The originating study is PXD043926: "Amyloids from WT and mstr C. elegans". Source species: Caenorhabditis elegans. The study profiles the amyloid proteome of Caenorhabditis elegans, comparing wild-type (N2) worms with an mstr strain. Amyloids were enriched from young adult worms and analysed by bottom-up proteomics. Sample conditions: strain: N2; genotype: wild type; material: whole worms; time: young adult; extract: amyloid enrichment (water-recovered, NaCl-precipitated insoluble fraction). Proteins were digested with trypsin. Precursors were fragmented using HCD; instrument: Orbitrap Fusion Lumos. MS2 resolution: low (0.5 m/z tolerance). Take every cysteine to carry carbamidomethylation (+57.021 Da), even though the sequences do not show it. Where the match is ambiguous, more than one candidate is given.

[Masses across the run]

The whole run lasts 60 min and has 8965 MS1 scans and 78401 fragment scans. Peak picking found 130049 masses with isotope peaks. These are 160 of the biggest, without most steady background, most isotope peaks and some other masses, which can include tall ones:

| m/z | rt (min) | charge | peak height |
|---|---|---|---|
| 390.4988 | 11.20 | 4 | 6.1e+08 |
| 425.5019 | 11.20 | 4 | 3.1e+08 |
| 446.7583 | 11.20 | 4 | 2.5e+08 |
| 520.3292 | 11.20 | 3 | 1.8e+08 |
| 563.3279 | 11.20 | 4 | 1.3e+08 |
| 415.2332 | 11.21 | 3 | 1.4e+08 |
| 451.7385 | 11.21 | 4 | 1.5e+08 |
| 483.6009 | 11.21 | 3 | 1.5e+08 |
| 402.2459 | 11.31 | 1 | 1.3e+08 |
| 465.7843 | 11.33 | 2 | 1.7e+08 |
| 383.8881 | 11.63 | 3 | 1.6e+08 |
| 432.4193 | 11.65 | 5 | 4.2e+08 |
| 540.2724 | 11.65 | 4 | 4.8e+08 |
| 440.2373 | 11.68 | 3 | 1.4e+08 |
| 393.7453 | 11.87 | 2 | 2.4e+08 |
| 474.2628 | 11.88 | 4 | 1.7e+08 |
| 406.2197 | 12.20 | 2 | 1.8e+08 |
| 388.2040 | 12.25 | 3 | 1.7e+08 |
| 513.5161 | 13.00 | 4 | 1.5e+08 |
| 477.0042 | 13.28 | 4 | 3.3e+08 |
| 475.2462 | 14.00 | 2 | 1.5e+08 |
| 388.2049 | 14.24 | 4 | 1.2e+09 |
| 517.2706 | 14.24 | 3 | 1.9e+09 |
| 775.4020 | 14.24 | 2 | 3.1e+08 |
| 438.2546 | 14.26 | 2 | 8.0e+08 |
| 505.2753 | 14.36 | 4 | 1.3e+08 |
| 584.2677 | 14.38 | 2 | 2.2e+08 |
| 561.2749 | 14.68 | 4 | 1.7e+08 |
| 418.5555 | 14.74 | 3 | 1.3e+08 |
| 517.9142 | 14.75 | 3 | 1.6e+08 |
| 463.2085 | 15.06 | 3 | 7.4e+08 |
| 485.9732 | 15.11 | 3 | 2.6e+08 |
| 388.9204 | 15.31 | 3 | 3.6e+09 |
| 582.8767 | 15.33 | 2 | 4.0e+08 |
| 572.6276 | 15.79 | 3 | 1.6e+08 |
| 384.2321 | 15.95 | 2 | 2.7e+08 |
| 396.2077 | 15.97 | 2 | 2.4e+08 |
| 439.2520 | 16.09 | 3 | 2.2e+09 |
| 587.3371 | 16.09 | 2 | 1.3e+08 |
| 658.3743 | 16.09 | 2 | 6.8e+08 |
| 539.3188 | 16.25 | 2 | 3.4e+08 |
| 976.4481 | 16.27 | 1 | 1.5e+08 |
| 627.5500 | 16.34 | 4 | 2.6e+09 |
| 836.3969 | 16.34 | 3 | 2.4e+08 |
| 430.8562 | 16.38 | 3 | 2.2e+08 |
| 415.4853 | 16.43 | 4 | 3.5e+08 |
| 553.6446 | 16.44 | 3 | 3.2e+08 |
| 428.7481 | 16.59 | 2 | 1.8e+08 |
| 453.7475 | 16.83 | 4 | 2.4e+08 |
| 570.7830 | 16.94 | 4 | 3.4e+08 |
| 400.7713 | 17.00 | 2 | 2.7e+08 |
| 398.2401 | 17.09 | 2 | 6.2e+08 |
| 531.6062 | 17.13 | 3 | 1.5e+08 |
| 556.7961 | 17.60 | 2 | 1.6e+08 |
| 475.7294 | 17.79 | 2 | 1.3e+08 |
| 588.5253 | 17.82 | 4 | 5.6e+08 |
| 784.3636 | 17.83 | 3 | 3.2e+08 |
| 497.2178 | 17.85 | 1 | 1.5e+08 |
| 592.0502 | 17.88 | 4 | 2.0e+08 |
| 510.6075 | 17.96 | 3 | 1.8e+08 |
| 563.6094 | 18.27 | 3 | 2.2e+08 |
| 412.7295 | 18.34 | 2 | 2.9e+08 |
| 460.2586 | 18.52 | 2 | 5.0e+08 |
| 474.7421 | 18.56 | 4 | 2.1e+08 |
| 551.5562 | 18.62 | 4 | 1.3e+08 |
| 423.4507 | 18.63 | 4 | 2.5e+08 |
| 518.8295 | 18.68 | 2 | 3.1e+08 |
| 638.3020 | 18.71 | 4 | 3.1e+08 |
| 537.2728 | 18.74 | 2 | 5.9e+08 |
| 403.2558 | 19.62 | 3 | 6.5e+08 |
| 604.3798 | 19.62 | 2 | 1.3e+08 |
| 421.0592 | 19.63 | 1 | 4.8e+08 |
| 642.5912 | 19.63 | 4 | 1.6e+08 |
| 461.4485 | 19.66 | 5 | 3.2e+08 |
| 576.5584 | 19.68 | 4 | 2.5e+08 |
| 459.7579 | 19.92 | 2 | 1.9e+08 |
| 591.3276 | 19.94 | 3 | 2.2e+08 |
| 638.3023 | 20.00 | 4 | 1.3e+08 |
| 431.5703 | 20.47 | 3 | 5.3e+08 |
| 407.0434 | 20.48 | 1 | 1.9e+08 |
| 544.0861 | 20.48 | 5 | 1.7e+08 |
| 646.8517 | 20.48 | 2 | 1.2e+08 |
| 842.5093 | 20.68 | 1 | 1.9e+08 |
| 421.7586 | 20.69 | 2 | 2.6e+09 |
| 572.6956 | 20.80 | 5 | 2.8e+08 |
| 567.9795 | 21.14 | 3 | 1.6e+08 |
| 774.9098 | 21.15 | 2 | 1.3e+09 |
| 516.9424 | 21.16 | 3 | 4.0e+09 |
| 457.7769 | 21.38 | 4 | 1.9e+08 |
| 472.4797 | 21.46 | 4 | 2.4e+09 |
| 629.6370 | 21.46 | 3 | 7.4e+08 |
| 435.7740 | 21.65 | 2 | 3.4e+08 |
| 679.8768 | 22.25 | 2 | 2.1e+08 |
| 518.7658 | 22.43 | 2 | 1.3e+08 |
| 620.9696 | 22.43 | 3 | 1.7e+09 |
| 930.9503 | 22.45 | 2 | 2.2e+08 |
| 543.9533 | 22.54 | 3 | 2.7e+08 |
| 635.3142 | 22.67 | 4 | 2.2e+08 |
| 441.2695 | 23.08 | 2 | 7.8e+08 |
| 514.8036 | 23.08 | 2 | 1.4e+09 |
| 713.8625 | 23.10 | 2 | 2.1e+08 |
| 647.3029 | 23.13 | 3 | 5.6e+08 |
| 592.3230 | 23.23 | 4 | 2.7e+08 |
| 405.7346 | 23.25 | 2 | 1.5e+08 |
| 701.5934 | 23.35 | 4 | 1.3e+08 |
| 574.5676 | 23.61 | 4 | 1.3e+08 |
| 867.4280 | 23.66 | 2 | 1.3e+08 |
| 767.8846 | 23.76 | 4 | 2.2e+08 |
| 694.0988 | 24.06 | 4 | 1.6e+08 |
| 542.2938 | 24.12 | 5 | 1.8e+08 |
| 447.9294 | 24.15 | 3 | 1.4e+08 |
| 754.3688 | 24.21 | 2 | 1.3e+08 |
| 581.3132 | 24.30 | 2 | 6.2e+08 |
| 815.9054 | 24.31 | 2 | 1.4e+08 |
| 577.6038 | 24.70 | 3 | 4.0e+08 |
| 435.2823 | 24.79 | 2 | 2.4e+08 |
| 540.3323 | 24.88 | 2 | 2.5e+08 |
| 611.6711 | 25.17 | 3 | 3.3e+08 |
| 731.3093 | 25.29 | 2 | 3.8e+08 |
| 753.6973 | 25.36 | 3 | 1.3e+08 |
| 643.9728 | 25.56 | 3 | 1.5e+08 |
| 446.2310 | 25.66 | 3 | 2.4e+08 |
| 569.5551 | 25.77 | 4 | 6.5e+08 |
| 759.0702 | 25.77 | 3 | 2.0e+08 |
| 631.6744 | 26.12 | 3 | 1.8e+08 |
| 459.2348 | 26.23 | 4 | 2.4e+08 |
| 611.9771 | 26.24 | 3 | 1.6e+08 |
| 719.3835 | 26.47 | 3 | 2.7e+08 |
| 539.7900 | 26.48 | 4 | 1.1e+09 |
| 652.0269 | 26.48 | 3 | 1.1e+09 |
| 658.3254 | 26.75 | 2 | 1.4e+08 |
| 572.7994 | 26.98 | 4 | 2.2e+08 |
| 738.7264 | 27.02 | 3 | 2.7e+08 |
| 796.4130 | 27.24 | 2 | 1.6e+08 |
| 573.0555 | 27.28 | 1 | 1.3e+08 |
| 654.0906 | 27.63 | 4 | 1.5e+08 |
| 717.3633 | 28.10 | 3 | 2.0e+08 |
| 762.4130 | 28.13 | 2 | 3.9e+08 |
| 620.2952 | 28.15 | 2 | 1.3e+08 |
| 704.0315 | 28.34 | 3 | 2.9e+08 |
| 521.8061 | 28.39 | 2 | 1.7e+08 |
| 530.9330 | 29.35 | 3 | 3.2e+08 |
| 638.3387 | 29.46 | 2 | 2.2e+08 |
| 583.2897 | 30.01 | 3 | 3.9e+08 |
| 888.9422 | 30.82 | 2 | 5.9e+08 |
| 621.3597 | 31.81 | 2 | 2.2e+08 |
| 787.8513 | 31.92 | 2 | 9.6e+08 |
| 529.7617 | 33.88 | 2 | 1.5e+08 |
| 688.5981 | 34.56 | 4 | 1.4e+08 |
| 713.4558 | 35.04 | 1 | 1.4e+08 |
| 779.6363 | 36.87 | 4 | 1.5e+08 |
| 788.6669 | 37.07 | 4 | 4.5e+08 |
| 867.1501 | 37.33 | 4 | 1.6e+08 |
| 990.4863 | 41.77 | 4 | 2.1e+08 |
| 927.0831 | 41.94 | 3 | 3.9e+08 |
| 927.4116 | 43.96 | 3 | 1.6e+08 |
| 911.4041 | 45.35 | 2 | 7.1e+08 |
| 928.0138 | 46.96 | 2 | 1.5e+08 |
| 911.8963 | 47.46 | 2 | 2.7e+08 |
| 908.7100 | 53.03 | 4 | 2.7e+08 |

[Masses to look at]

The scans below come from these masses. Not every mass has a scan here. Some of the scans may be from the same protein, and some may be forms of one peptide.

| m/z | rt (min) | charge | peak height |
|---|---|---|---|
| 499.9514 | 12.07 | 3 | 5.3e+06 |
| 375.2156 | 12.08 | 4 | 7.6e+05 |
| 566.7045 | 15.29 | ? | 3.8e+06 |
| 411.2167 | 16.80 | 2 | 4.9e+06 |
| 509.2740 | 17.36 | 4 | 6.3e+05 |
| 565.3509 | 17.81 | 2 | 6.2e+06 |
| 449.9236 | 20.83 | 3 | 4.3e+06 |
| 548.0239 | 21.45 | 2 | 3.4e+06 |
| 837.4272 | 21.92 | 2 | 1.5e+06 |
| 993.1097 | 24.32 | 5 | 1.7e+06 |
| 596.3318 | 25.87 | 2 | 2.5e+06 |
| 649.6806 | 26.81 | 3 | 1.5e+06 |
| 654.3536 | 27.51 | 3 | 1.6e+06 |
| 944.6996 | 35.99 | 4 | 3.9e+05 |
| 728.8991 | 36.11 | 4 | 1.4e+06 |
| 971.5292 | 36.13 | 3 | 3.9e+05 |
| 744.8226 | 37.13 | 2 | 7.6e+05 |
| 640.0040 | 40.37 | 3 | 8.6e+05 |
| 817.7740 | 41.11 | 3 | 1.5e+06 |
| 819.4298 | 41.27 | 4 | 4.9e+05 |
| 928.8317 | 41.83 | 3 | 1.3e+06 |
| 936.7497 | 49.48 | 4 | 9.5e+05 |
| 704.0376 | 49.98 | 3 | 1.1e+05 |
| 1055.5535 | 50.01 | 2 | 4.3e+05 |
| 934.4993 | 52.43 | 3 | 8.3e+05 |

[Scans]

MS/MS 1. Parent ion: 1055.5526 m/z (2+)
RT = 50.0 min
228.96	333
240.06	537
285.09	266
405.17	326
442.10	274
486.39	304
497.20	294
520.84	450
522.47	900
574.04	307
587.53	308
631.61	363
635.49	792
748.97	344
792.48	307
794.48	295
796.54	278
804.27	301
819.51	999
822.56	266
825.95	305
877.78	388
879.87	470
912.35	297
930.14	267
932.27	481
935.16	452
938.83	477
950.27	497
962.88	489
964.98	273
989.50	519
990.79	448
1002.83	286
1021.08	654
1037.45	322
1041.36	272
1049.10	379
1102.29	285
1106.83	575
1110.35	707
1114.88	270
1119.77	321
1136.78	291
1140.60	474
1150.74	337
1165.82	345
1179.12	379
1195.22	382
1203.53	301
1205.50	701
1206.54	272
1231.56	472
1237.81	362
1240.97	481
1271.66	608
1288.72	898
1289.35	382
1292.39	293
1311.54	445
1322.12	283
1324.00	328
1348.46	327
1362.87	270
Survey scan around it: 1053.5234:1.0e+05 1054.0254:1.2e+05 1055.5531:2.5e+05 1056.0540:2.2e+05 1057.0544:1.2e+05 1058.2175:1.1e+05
Best match: YGIGSACIGGGQGIAILFEKV
Reliability: 90%
Peaks accounted for:
y4 522.47
y5 +L 635.49
y7 +AI 819.51
y9 +GI 989.50
y12 +GGQ 1231.56
y13 +G 1288.72
b8 822.56
b15 1362.87
y20-H2O^2 964.98
a8 794.48

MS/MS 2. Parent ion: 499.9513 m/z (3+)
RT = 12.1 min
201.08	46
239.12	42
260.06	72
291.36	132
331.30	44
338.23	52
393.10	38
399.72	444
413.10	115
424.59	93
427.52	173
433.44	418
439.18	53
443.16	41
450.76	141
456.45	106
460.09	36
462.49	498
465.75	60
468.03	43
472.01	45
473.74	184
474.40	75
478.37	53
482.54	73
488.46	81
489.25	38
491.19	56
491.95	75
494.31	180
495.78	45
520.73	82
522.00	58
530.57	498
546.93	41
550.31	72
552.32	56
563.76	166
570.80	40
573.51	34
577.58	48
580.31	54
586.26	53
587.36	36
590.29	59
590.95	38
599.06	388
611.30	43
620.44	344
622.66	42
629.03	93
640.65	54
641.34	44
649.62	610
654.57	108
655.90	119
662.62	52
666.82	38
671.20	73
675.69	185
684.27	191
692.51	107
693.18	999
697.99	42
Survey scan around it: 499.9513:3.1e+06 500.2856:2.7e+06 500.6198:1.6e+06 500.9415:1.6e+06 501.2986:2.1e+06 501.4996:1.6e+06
Best match: ISTHIVHELHRR
Reliability: 99%
Peaks accounted for:
y2 +RR 331.30
y4^2 +LH 291.36
y6^2 +HE 424.59
y7^2 +V 473.74
y8^2 +I 530.57
y9^2 +H 599.06
y9^3 399.72
y10^2 +T 649.62
y10^3 433.44
y11^2 +S 693.18
y11^3 462.49
b2 +IS 201.08
b4 +TH 439.18
b5 +I 552.32
precursor-H2O^3 494.31

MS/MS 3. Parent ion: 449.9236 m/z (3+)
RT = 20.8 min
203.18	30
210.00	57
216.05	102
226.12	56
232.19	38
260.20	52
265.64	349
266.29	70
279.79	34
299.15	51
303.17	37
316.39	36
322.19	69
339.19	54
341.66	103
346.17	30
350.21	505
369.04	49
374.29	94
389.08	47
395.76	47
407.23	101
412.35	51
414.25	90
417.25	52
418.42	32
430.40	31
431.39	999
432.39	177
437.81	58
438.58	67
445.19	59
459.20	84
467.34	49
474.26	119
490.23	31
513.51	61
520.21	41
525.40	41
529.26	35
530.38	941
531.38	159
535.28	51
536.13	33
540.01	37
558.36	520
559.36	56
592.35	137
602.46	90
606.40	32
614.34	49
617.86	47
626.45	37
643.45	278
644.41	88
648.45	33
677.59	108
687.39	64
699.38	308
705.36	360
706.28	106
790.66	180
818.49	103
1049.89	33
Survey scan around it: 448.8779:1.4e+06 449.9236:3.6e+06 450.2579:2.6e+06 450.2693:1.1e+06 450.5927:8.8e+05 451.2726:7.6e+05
Best match: (ac)-AGKCVFIVGAKR
Reliability: 99%
Peaks accounted for:
y2 +KR 303.17
y3 +A 374.29
y4 +G 431.39
y4^2 216.05
y5 +V 530.38
y5^2 265.64
y6 +I 643.45
y6^2 322.19
y7 +F 790.66
y7^2 395.76
y9^2 +CV 525.40
y11^2 +GK 617.86
b3 +(ac)-AGK 299.15
b4 +C 459.20
b5 +V 558.36
b5^2 279.79
b6 +F 705.36
b7 +I 818.49
y4-NH3 414.25
y6-NH3 626.45
b6-H2O 687.39
y4 iso1 432.39
y5 iso1 531.38
b5 iso1 559.36
y6 iso1 644.41
b6 iso1 706.28

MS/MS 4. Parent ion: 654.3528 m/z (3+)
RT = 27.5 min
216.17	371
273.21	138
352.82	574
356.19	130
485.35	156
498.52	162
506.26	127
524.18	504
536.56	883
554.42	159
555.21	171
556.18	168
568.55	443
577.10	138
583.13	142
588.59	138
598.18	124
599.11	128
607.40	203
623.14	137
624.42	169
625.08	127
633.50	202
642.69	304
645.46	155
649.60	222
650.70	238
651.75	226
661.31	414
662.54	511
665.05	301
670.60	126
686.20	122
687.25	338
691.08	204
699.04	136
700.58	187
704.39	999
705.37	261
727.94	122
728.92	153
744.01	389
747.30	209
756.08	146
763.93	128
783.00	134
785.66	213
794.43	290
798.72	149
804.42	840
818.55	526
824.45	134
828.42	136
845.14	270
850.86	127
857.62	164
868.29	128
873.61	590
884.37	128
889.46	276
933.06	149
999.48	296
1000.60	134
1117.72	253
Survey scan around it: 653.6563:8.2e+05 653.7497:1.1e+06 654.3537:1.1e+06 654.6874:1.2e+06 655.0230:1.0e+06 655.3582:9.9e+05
Best match: NTGTTLAGKDLANPTAFIR
Reliability: 99%
Peaks accounted for:
y4 506.26
y5 +T 607.40
y6 +P 704.39
y6^2 352.82
y7 +N 818.55
y8 +A 889.46
y10 +DL 1117.72
y13^2 +AGK 687.25
y14^2 +L 744.01
y15^2 +T 794.43
y16^2 +T 845.14
y17^2 +G 873.61
b2 +NT 216.17
b3 +G 273.21
b11^2 536.56
b16^2 763.93
b4-H2O 356.19
y6 iso1 705.37

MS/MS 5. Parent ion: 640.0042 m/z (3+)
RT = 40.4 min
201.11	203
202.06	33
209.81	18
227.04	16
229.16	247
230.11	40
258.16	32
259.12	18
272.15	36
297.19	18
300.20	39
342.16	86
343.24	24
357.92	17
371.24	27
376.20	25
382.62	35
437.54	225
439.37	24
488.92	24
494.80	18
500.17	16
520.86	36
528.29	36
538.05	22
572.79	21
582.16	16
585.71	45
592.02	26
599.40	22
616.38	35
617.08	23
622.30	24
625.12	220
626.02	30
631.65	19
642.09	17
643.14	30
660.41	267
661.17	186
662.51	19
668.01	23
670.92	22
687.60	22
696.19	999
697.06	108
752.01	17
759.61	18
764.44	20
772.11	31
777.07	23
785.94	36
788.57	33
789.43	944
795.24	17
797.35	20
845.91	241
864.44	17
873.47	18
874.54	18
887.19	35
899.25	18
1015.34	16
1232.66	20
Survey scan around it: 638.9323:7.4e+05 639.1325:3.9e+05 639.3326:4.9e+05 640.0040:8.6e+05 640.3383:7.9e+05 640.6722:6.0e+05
Best match: DLLWAAPYDARFPQVR
Reliability: 99%
Peaks accounted for:
y7^2 437.54
y10^2 +PYD 625.12
y11^2 +A 660.41
y12^2 +A 696.19
y14^2 +LW 845.91
b2 +DL 229.16
b3 +L 342.16
b4 +W 528.29
b5 +A 599.40
a2 201.11

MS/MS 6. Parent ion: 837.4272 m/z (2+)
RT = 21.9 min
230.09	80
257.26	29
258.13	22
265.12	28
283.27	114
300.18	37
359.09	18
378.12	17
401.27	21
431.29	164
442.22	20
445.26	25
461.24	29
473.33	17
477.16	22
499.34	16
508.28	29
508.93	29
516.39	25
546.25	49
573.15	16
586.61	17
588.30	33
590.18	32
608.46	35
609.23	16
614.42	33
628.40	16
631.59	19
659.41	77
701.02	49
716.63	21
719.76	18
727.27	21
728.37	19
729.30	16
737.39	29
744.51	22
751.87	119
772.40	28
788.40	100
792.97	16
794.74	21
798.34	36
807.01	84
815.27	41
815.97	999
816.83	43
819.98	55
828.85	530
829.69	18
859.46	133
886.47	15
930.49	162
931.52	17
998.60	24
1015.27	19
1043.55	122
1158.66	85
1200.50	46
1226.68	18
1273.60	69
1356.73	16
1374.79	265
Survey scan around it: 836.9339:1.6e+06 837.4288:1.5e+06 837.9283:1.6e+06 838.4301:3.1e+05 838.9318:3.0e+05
Best match: EIGSADENNLITNRK
Reliability: 90%
Peaks accounted for:
y6 744.51
y12 1374.79
y13^2 +G 716.63
b3 +EIG 300.18
b9 930.49
b10 +L 1043.55
y5-NH3 614.42
y12-H2O 1356.73
b3-NH3 283.27
b8-H2O 798.34
a8 788.40
precursor-H2O^2 828.85
b9 iso1 931.52

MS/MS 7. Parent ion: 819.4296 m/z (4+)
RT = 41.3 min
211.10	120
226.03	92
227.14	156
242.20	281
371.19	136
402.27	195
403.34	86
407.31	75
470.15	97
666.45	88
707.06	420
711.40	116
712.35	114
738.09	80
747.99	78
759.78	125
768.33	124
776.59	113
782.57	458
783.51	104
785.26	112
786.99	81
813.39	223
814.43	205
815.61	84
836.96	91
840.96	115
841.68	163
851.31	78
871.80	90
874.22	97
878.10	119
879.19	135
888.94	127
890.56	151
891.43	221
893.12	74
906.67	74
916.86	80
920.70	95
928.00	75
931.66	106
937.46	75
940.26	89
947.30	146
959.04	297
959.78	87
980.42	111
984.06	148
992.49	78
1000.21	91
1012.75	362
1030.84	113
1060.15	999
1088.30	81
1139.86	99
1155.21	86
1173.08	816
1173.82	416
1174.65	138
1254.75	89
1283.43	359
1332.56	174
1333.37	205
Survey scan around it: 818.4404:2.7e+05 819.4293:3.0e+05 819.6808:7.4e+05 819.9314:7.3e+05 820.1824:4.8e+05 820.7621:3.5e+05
Best match: IQCPIVGYPEPQIVWYKDKFPLEIEGR
Reliability: 99%
Peaks accounted for:
y7 813.39
y7^2 407.31
y11^2 666.45
y12^2 +Y 747.99
y13^2 +W 840.96
y14^2 +V 890.56
y15^2 +I 947.30
y17^3 +PQ 707.06
y19^2 +PE 1173.08
y19^3 782.57
y22^2 +VGY 1332.56
b2 +IQ 242.20
b3 +C 402.27
b6 +PIV 711.40
b7 +G 768.33
b8 +Y 931.66
b11 +PEP 1254.75

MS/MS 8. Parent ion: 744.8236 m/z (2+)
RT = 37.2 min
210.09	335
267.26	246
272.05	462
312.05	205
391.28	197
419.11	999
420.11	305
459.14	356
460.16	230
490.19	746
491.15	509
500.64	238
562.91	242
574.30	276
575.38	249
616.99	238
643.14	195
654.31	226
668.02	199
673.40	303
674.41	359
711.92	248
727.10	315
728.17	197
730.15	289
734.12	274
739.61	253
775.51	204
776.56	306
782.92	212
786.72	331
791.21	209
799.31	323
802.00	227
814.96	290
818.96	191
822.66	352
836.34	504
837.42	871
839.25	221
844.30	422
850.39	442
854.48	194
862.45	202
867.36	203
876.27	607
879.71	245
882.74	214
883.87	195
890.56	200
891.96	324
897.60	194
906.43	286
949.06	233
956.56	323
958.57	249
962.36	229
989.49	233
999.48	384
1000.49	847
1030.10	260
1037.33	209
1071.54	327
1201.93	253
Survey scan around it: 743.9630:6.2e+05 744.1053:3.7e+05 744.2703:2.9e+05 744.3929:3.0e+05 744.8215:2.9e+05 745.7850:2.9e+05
Best match: (pyro)-QCFAYYVDFHR
Reliability: 99%
Peaks accounted for:
y2 +HR 312.05
y3 +F 459.14
y4 +D 574.30
y5 +V 673.40
y6 +Y 836.34
y7 +Y 999.48
b2 +(pyro)-QC 272.05
b3 +F 419.11
b4 +A 490.19
b6-NH3 799.31
b3 iso1 420.11

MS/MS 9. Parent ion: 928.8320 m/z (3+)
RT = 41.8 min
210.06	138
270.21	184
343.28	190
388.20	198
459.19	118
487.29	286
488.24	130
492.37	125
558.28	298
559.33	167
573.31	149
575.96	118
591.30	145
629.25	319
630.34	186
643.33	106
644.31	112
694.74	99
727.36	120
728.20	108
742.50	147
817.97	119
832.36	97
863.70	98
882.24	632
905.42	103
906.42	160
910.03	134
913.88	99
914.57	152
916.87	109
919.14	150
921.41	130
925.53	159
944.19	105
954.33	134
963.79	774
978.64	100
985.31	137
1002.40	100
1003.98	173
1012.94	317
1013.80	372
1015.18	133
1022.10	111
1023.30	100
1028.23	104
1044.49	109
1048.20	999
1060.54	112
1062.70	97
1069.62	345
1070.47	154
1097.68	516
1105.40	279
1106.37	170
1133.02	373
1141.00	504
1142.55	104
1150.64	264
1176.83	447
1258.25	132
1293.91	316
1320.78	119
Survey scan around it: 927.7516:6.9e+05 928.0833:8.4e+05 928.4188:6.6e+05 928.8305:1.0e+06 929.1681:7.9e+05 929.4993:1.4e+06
Best match: VVAYSAVGCDPTIMGIGPAPAIREVLK
Reliability: 90%
Peaks accounted for:
y5 644.31
y8 +PAI 925.53
y11 +GPA 1150.64
y11^2 575.96
y13 +GI 1320.78
y17^2 882.24
y20^2 +GCD 1048.20
y21^2 +V 1097.68
y22^2 +A 1133.02
y23^2 +S 1176.83
y24^2 +Y 1258.25
y25^2 +A 1293.91
b3 +VVA 270.21
b6 +YSA 591.30
b16^2 817.97
b6-H2O 573.31
b19-H2O^2 921.41

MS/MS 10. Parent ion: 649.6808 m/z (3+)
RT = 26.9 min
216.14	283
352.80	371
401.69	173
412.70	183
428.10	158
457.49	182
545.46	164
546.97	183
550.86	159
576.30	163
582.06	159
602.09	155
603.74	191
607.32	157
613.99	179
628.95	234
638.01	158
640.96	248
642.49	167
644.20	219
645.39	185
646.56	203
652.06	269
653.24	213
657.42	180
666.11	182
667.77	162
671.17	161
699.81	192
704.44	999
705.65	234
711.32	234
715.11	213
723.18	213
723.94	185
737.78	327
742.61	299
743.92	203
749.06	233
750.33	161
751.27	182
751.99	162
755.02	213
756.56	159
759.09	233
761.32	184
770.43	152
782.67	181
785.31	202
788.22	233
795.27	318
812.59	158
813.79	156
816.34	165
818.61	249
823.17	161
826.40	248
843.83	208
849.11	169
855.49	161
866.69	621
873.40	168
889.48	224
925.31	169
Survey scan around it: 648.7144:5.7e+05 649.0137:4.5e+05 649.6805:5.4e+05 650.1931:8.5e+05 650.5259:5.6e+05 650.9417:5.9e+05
Best match: NTGTSLAGKDIANPTAFIR
Reliability: 90%
Peaks accounted for:
y5 607.32
y6 +P 704.44
y6^2 352.80
y7 +N 818.61
y8 +A 889.48
y12^2 652.06
y14^2 +LA 743.92
y17^2 +GTS 866.69
b2 +NT 216.14
b14^2 671.17

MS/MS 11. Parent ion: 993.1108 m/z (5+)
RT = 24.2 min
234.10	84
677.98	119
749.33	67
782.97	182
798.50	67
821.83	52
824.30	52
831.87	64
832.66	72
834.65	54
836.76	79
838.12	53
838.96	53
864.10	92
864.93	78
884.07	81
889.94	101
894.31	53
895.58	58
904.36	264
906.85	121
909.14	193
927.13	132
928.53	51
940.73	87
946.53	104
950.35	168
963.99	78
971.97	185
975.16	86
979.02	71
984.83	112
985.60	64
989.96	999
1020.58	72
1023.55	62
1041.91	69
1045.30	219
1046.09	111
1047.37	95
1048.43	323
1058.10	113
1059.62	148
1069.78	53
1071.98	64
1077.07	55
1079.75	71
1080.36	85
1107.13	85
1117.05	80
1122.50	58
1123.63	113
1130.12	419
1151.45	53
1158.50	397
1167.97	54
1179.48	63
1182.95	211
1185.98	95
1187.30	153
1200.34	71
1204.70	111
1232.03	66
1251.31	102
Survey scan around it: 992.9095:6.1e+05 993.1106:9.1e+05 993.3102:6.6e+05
Best match: no reliable match

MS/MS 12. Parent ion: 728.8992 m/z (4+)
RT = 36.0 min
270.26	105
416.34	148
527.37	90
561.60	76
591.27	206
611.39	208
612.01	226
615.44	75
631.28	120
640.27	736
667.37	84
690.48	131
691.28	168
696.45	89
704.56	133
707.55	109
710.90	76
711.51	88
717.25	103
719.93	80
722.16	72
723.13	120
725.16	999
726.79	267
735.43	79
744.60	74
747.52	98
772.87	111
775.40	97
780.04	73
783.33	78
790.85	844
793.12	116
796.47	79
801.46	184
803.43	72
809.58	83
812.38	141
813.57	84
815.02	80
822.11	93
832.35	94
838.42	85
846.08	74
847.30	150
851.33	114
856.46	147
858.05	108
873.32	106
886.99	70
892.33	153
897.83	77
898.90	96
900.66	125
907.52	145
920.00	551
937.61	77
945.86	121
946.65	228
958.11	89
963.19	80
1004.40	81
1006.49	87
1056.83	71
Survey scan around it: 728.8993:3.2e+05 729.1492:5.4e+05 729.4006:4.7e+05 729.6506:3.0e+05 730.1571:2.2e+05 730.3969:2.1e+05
Against scan 9, the neutral mass is about 128.09 Da heavier. Shared peaks include that scan's b3 and b6. Shifted by that mass, divided by the ion's charge: scan 9's y11^2 to 640.27 (y12^2 here).
Best match: VVAYSAVGCDPTIMGIGPAPAIREVLKK
Reliability: 99%
Peaks accounted for:
y12^2 640.27
y14^2 +GI 725.16
y15^2 +M 790.85
y16^2 +I 847.30
y17^2 +T 897.83
b3 +VVA 270.26
b6 +YSA 591.27
b7 +V 690.48
b8 +G 747.52
b9 +C 907.52

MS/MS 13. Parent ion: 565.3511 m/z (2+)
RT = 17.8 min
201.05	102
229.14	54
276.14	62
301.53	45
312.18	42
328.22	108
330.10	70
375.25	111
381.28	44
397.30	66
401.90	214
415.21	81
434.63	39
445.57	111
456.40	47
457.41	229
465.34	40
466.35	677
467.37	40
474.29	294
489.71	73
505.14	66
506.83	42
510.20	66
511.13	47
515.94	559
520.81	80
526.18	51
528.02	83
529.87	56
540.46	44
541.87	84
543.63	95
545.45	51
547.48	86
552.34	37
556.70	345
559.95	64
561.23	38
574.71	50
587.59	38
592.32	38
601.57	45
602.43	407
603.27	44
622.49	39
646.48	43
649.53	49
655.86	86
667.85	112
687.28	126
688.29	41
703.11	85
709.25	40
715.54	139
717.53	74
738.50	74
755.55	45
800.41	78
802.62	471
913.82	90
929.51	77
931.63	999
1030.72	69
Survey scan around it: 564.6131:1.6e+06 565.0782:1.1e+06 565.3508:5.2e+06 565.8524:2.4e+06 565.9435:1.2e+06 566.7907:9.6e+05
Best match: VVESLKVVTR
Reliability: 99%
Peaks accounted for:
y2 +TR 276.14
y3 +V 375.25
y4 +V 474.29
y5 +K 602.43
y6 +L 715.54
y7 +S 802.62
y7^2 401.90
y8 +E 931.63
y8^2 466.35
y9 +V 1030.72
y9^2 515.94
b3 +VVE 328.22
b4 +S 415.21
b7 +LKV 755.55
y4-H2O 456.40
b4-H2O 397.30
b7-NH3 738.50
y4-NH3 or y8-H2O^2 457.41
precursor-H2O^2 556.70
y5 iso1 603.27

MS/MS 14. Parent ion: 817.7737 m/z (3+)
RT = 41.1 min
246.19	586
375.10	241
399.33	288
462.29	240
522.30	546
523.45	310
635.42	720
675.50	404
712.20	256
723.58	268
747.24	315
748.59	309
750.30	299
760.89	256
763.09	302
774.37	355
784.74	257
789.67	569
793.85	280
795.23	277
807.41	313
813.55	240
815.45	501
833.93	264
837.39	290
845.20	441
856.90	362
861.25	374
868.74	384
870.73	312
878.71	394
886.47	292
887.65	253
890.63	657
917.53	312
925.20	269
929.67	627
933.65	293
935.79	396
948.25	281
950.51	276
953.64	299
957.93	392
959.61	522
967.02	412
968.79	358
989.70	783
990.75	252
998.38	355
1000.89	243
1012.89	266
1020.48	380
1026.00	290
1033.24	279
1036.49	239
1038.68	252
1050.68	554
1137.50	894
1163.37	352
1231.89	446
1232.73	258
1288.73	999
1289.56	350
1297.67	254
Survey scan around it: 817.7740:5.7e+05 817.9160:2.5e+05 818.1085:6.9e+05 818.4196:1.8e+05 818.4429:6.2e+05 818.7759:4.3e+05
Compared with scan 1, the neutral mass is about 341.21 Da heavier. Shared peaks include scan 1's y4, y5, y9, y12 and y13.
Best match: NVKYGIGSACIGGGQGIAILFEKV
Reliability: 90%
Peaks accounted for:
y2 +KV 246.19
y4 +FE 522.30
y5 +L 635.42
y6 +I 748.59
y9 +GIA 989.70
y12 +GGQ 1231.89
y13 +G 1288.73
b6 675.50
b9 +GSA 890.63
b10 +C 1050.68
y6^2 or y3 375.10
y9 iso1 990.75
y12 iso1 1232.73
y13 iso1 1289.56

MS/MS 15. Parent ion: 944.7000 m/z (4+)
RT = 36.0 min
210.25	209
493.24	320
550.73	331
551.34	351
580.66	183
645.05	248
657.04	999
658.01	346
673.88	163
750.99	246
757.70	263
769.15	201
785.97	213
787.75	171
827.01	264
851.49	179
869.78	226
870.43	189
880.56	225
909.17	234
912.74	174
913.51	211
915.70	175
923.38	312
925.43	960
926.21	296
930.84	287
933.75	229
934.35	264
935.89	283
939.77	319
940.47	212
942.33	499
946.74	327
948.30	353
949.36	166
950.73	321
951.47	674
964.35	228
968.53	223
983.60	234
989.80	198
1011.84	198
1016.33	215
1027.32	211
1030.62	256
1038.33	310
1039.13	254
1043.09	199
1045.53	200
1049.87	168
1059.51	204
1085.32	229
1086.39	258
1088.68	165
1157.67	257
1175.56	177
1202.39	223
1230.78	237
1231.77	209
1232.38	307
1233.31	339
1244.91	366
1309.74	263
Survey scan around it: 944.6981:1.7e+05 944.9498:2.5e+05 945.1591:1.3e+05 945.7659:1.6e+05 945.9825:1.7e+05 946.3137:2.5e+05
Best match: ALDRIQEVPHEGPMCDLLWSDPDDRGGWGISPR picked at isotope +1
Reliability: 50%
Could also be: ALDRIQ(deam)EVPHEGPMCDLLWSDPDDRGGWGISPR 5%
A deamidated peptide is hard to tell from a heavier isotope of the unmodified one.
Peaks accounted for, taking the likeliest candidate:
y9^2 493.24
y10^2 +D 550.73
y12^2 +PD 657.04
y17^2 964.35
y25^3 950.73
b10^2 580.66
b11^2 +E 645.05
b18^2 1038.33
b21^2 +WSD 1232.38
y9-NH3 968.53

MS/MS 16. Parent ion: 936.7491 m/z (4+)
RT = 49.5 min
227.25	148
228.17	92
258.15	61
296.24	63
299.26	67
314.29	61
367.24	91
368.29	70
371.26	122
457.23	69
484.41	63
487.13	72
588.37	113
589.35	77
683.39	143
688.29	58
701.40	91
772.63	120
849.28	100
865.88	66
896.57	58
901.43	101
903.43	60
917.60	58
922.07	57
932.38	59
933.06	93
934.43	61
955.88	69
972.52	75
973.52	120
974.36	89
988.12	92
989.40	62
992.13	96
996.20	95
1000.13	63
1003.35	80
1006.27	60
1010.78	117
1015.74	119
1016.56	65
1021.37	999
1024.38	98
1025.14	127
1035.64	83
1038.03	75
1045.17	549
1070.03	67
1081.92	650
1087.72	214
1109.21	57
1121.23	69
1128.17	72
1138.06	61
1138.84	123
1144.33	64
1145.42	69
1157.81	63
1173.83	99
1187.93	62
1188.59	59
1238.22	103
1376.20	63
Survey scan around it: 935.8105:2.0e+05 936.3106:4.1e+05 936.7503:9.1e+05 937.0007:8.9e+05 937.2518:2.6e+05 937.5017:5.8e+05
Best match: ILSAVQAPVDFEVVNLTSKEDASEDLAEAITAIKR picked at isotope +1
Reliability: 95%
Peaks accounted for:
y5 588.37
y6 +I 701.40
y7 +A 772.63
y8 +E 901.43
y9 +A 972.52
y19^2 1024.38
y22^2 +VNL 1187.93
b2 +IL 227.25
b3 +S 314.29
b5 +AV 484.41
b7 +QA 683.39
y19-H2O^2 1015.74
b3-H2O 296.24
b4-H2O 367.24

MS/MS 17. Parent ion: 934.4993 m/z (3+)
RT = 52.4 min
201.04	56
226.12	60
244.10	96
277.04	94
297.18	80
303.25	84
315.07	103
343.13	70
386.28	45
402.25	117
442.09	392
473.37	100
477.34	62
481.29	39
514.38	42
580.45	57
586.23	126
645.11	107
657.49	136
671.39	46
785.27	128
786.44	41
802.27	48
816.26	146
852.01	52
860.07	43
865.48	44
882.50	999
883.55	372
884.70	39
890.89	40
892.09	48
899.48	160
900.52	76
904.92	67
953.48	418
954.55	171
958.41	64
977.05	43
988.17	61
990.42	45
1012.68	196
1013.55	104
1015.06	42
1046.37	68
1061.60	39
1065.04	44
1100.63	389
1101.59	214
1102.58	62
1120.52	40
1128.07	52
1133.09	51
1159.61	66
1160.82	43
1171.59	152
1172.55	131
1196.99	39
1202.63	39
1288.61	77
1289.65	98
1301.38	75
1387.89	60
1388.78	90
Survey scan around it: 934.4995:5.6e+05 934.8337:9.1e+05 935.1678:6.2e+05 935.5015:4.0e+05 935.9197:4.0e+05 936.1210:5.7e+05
Best match: SGLKIGDIDIFEVNEAFAPQALAVQR
Reliability: 99%
Peaks accounted for:
y2 +QR 303.25
y3 +V 402.25
y4 +A 473.37
y5 +L 586.23
y6 +A 657.49
y7 +Q 785.27
y8 +P 882.50
y8^2 442.09
y9 +A 953.48
y9^2 477.34
y10 +F 1100.63
y11 +A 1171.59
b4 386.28
b7 +IGD 671.39
b9 +ID 899.48
b10 +I 1012.68
b11 +F 1159.61
b11^2 580.45
b12 +E 1288.61
b12^2 645.11
b13 +V 1387.89
b15^2 +NE 816.26
y8-NH3 865.48
b5-H2O 481.29
y7 iso1 786.44
y8 iso1 883.55
b9 iso1 900.52
y9 iso1 954.55
b10 iso1 1013.55
y10 iso1 1101.59
y11 iso1 1172.55

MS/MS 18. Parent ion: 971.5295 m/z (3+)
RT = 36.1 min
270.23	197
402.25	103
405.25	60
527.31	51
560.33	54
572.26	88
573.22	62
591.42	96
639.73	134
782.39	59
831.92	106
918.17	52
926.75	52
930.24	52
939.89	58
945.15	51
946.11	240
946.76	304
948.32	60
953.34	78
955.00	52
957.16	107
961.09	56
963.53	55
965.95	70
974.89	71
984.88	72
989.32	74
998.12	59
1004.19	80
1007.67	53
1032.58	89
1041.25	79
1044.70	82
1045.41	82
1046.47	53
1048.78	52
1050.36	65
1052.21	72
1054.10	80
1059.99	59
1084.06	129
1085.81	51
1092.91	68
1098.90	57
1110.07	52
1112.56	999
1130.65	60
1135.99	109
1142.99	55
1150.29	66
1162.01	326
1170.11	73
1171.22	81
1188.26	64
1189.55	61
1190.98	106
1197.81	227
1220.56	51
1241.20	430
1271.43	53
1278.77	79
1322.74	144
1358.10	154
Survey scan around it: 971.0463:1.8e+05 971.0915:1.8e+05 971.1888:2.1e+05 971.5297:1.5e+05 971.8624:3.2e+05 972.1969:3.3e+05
Against scan 9, the neutral mass is about 128.09 Da heavier. Recurring here: scan 9's b3 and b6. Moved by the same mass, divided by the ion's charge: that scan's y11 to 1278.77 (y12 here), y17^2 to 946.11 (y18^2 here), y20^2 to 1112.56 (y21^2 here), y21^2 to 1162.01 (y22^2 here), y25^2 to 1358.10 (y26^2 here).
Best match: VVAYSAVGCDPTIMGIGPAPAIREVLKK
Reliability: 90%
Peaks accounted for:
y12 1278.77
y18^2 946.11
y20^2 +CD 1084.06
y21^2 +G 1112.56
y22^2 +V 1162.01
y26^2 1358.10
b3 +VVA 270.23
b6 +YSA 591.42
b12 1220.56

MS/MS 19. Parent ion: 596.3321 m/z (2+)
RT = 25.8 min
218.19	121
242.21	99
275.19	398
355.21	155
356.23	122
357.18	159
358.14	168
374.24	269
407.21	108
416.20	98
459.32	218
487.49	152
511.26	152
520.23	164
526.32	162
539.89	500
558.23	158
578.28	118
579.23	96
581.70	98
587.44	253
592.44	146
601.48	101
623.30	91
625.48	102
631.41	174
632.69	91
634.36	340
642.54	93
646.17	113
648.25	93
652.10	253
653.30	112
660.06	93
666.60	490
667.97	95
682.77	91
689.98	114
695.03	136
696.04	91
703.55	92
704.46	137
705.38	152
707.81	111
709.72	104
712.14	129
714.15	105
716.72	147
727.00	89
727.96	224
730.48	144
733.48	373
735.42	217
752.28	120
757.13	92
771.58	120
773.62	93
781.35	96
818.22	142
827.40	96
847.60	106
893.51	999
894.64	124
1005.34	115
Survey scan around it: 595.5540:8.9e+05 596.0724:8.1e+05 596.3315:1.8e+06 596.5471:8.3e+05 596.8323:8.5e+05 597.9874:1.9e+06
Against scan 3, this peptide measures about 156.10 Da lighter. Recurring here: scan 3's b4, b5 and b6. Moved by the same mass: scan 3's y3 to 218.19 (y2 here), y4 to 275.19 (y3 here), y5 to 374.24 (y4 here), y6 to 487.49 (y5 here), y7 to 634.36 (y6 here).
Best match: (ac)-AGKCVFIVGAK
Reliability: 99%
Peaks accounted for:
y2 +AK 218.19
y3 +G 275.19
y4 +V 374.24
y5 +I 487.49
y6 +F 634.36
y7 +V 733.48
y8 +C 893.51
y10^2 +GK 539.89
b4 459.32
b5 +V 558.23
b6 +F 705.38
y4-NH3 357.18
precursor-H2O^2 587.44
y8 iso1 894.64

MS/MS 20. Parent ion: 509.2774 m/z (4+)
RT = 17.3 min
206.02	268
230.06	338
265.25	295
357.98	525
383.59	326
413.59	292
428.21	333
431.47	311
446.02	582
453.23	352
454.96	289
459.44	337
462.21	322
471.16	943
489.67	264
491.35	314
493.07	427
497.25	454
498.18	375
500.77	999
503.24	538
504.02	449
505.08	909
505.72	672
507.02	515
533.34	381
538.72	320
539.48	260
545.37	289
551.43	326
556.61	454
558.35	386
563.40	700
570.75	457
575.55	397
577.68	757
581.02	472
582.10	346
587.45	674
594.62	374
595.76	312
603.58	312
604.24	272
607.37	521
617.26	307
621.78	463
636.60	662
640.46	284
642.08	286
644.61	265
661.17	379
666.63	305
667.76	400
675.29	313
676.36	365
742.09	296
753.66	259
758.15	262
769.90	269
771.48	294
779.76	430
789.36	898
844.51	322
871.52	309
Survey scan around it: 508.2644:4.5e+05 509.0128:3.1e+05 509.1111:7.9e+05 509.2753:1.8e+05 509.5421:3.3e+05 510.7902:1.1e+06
Best match: not identified

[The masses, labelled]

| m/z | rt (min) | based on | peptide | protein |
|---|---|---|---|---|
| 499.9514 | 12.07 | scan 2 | ISTHIVHELHRR | acaa-2 |
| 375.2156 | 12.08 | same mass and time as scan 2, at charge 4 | ISTHIVHELHRR | acaa-2 |
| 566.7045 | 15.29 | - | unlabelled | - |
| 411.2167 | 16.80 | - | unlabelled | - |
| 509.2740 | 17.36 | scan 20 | unlabelled | - |
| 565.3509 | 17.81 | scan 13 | VVESLKVVTR | idhg-1 |
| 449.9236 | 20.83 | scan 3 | (ac)-AGKCVFIVGAKR | acaa-2 |
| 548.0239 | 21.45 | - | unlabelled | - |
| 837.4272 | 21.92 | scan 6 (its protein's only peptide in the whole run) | EIGSADENNLITNRK | fcp-1 (rests on one peptide) |
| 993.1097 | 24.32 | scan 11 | unlabelled | - |
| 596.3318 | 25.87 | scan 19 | (ac)-AGKCVFIVGAK | acaa-2 |
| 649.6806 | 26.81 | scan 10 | NTGTSLAGKDIANPTAFIR | a variant or close relative of idhg-1 |
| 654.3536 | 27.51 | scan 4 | NTGTTLAGKDLANPTAFIR | idhg-1 |
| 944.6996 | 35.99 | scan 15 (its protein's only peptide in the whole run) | ALDRIQEVPHEGPMCDLLWSDPDDRGGWGISPR picked at isotope +1 (only a guess) | let-92, if the peptide is right (rests on one peptide) |
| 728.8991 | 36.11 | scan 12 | VVAYSAVGCDPTIMGIGPAPAIREVLKK | acaa-2 |
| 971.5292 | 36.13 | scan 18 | VVAYSAVGCDPTIMGIGPAPAIREVLKK | acaa-2 |
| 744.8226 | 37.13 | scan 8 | (pyro)-QCFAYYVDFHR | cox-6b |
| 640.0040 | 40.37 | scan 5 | DLLWAAPYDARFPQVR | cox-6b |
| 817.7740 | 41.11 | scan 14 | NVKYGIGSACIGGGQGIAILFEKV | acaa-2 |
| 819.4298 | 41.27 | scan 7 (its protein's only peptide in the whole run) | IQCPIVGYPEPQIVWYKDKFPLEIEGR | zig-11 (rests on one peptide) |
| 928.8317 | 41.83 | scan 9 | VVAYSAVGCDPTIMGIGPAPAIREVLK | acaa-2 |
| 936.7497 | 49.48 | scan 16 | ILSAVQAPVDFEVVNLTSKEDASEDLAEAITAIKR picked at isotope +1 | idhg-1 |
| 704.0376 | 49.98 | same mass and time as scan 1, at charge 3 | YGIGSACIGGGQGIAILFEKV | acaa-2 |
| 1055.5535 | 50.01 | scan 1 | YGIGSACIGGGQGIAILFEKV | acaa-2 |
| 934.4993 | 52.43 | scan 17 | SGLKIGDIDIFEVNEAFAPQALAVQR | acaa-2 |

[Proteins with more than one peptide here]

- Scans 1, 2, 3, 9, 12, 14, 17, 18 and 19: 8 peptides of 3-ketoacyl-CoA thiolase, mitochondrial (acaa-2, O45552). These scans cover residues 2-13, 277-330 and 359-394 of its 394 residues.
- Scans 4, 10, 13 and 16: 4 peptides of Isocitrate dehydrogenase [NAD] subunit, mitochondrial (idhg-1, Q20049) or of its close relatives.
- Scans 5 and 8: 2 peptides of Cytochrome oxidase c subunit VIb (cox-6b, Q9BL34). These scans cover residues 46-61 and 65-75 of its 121 residues.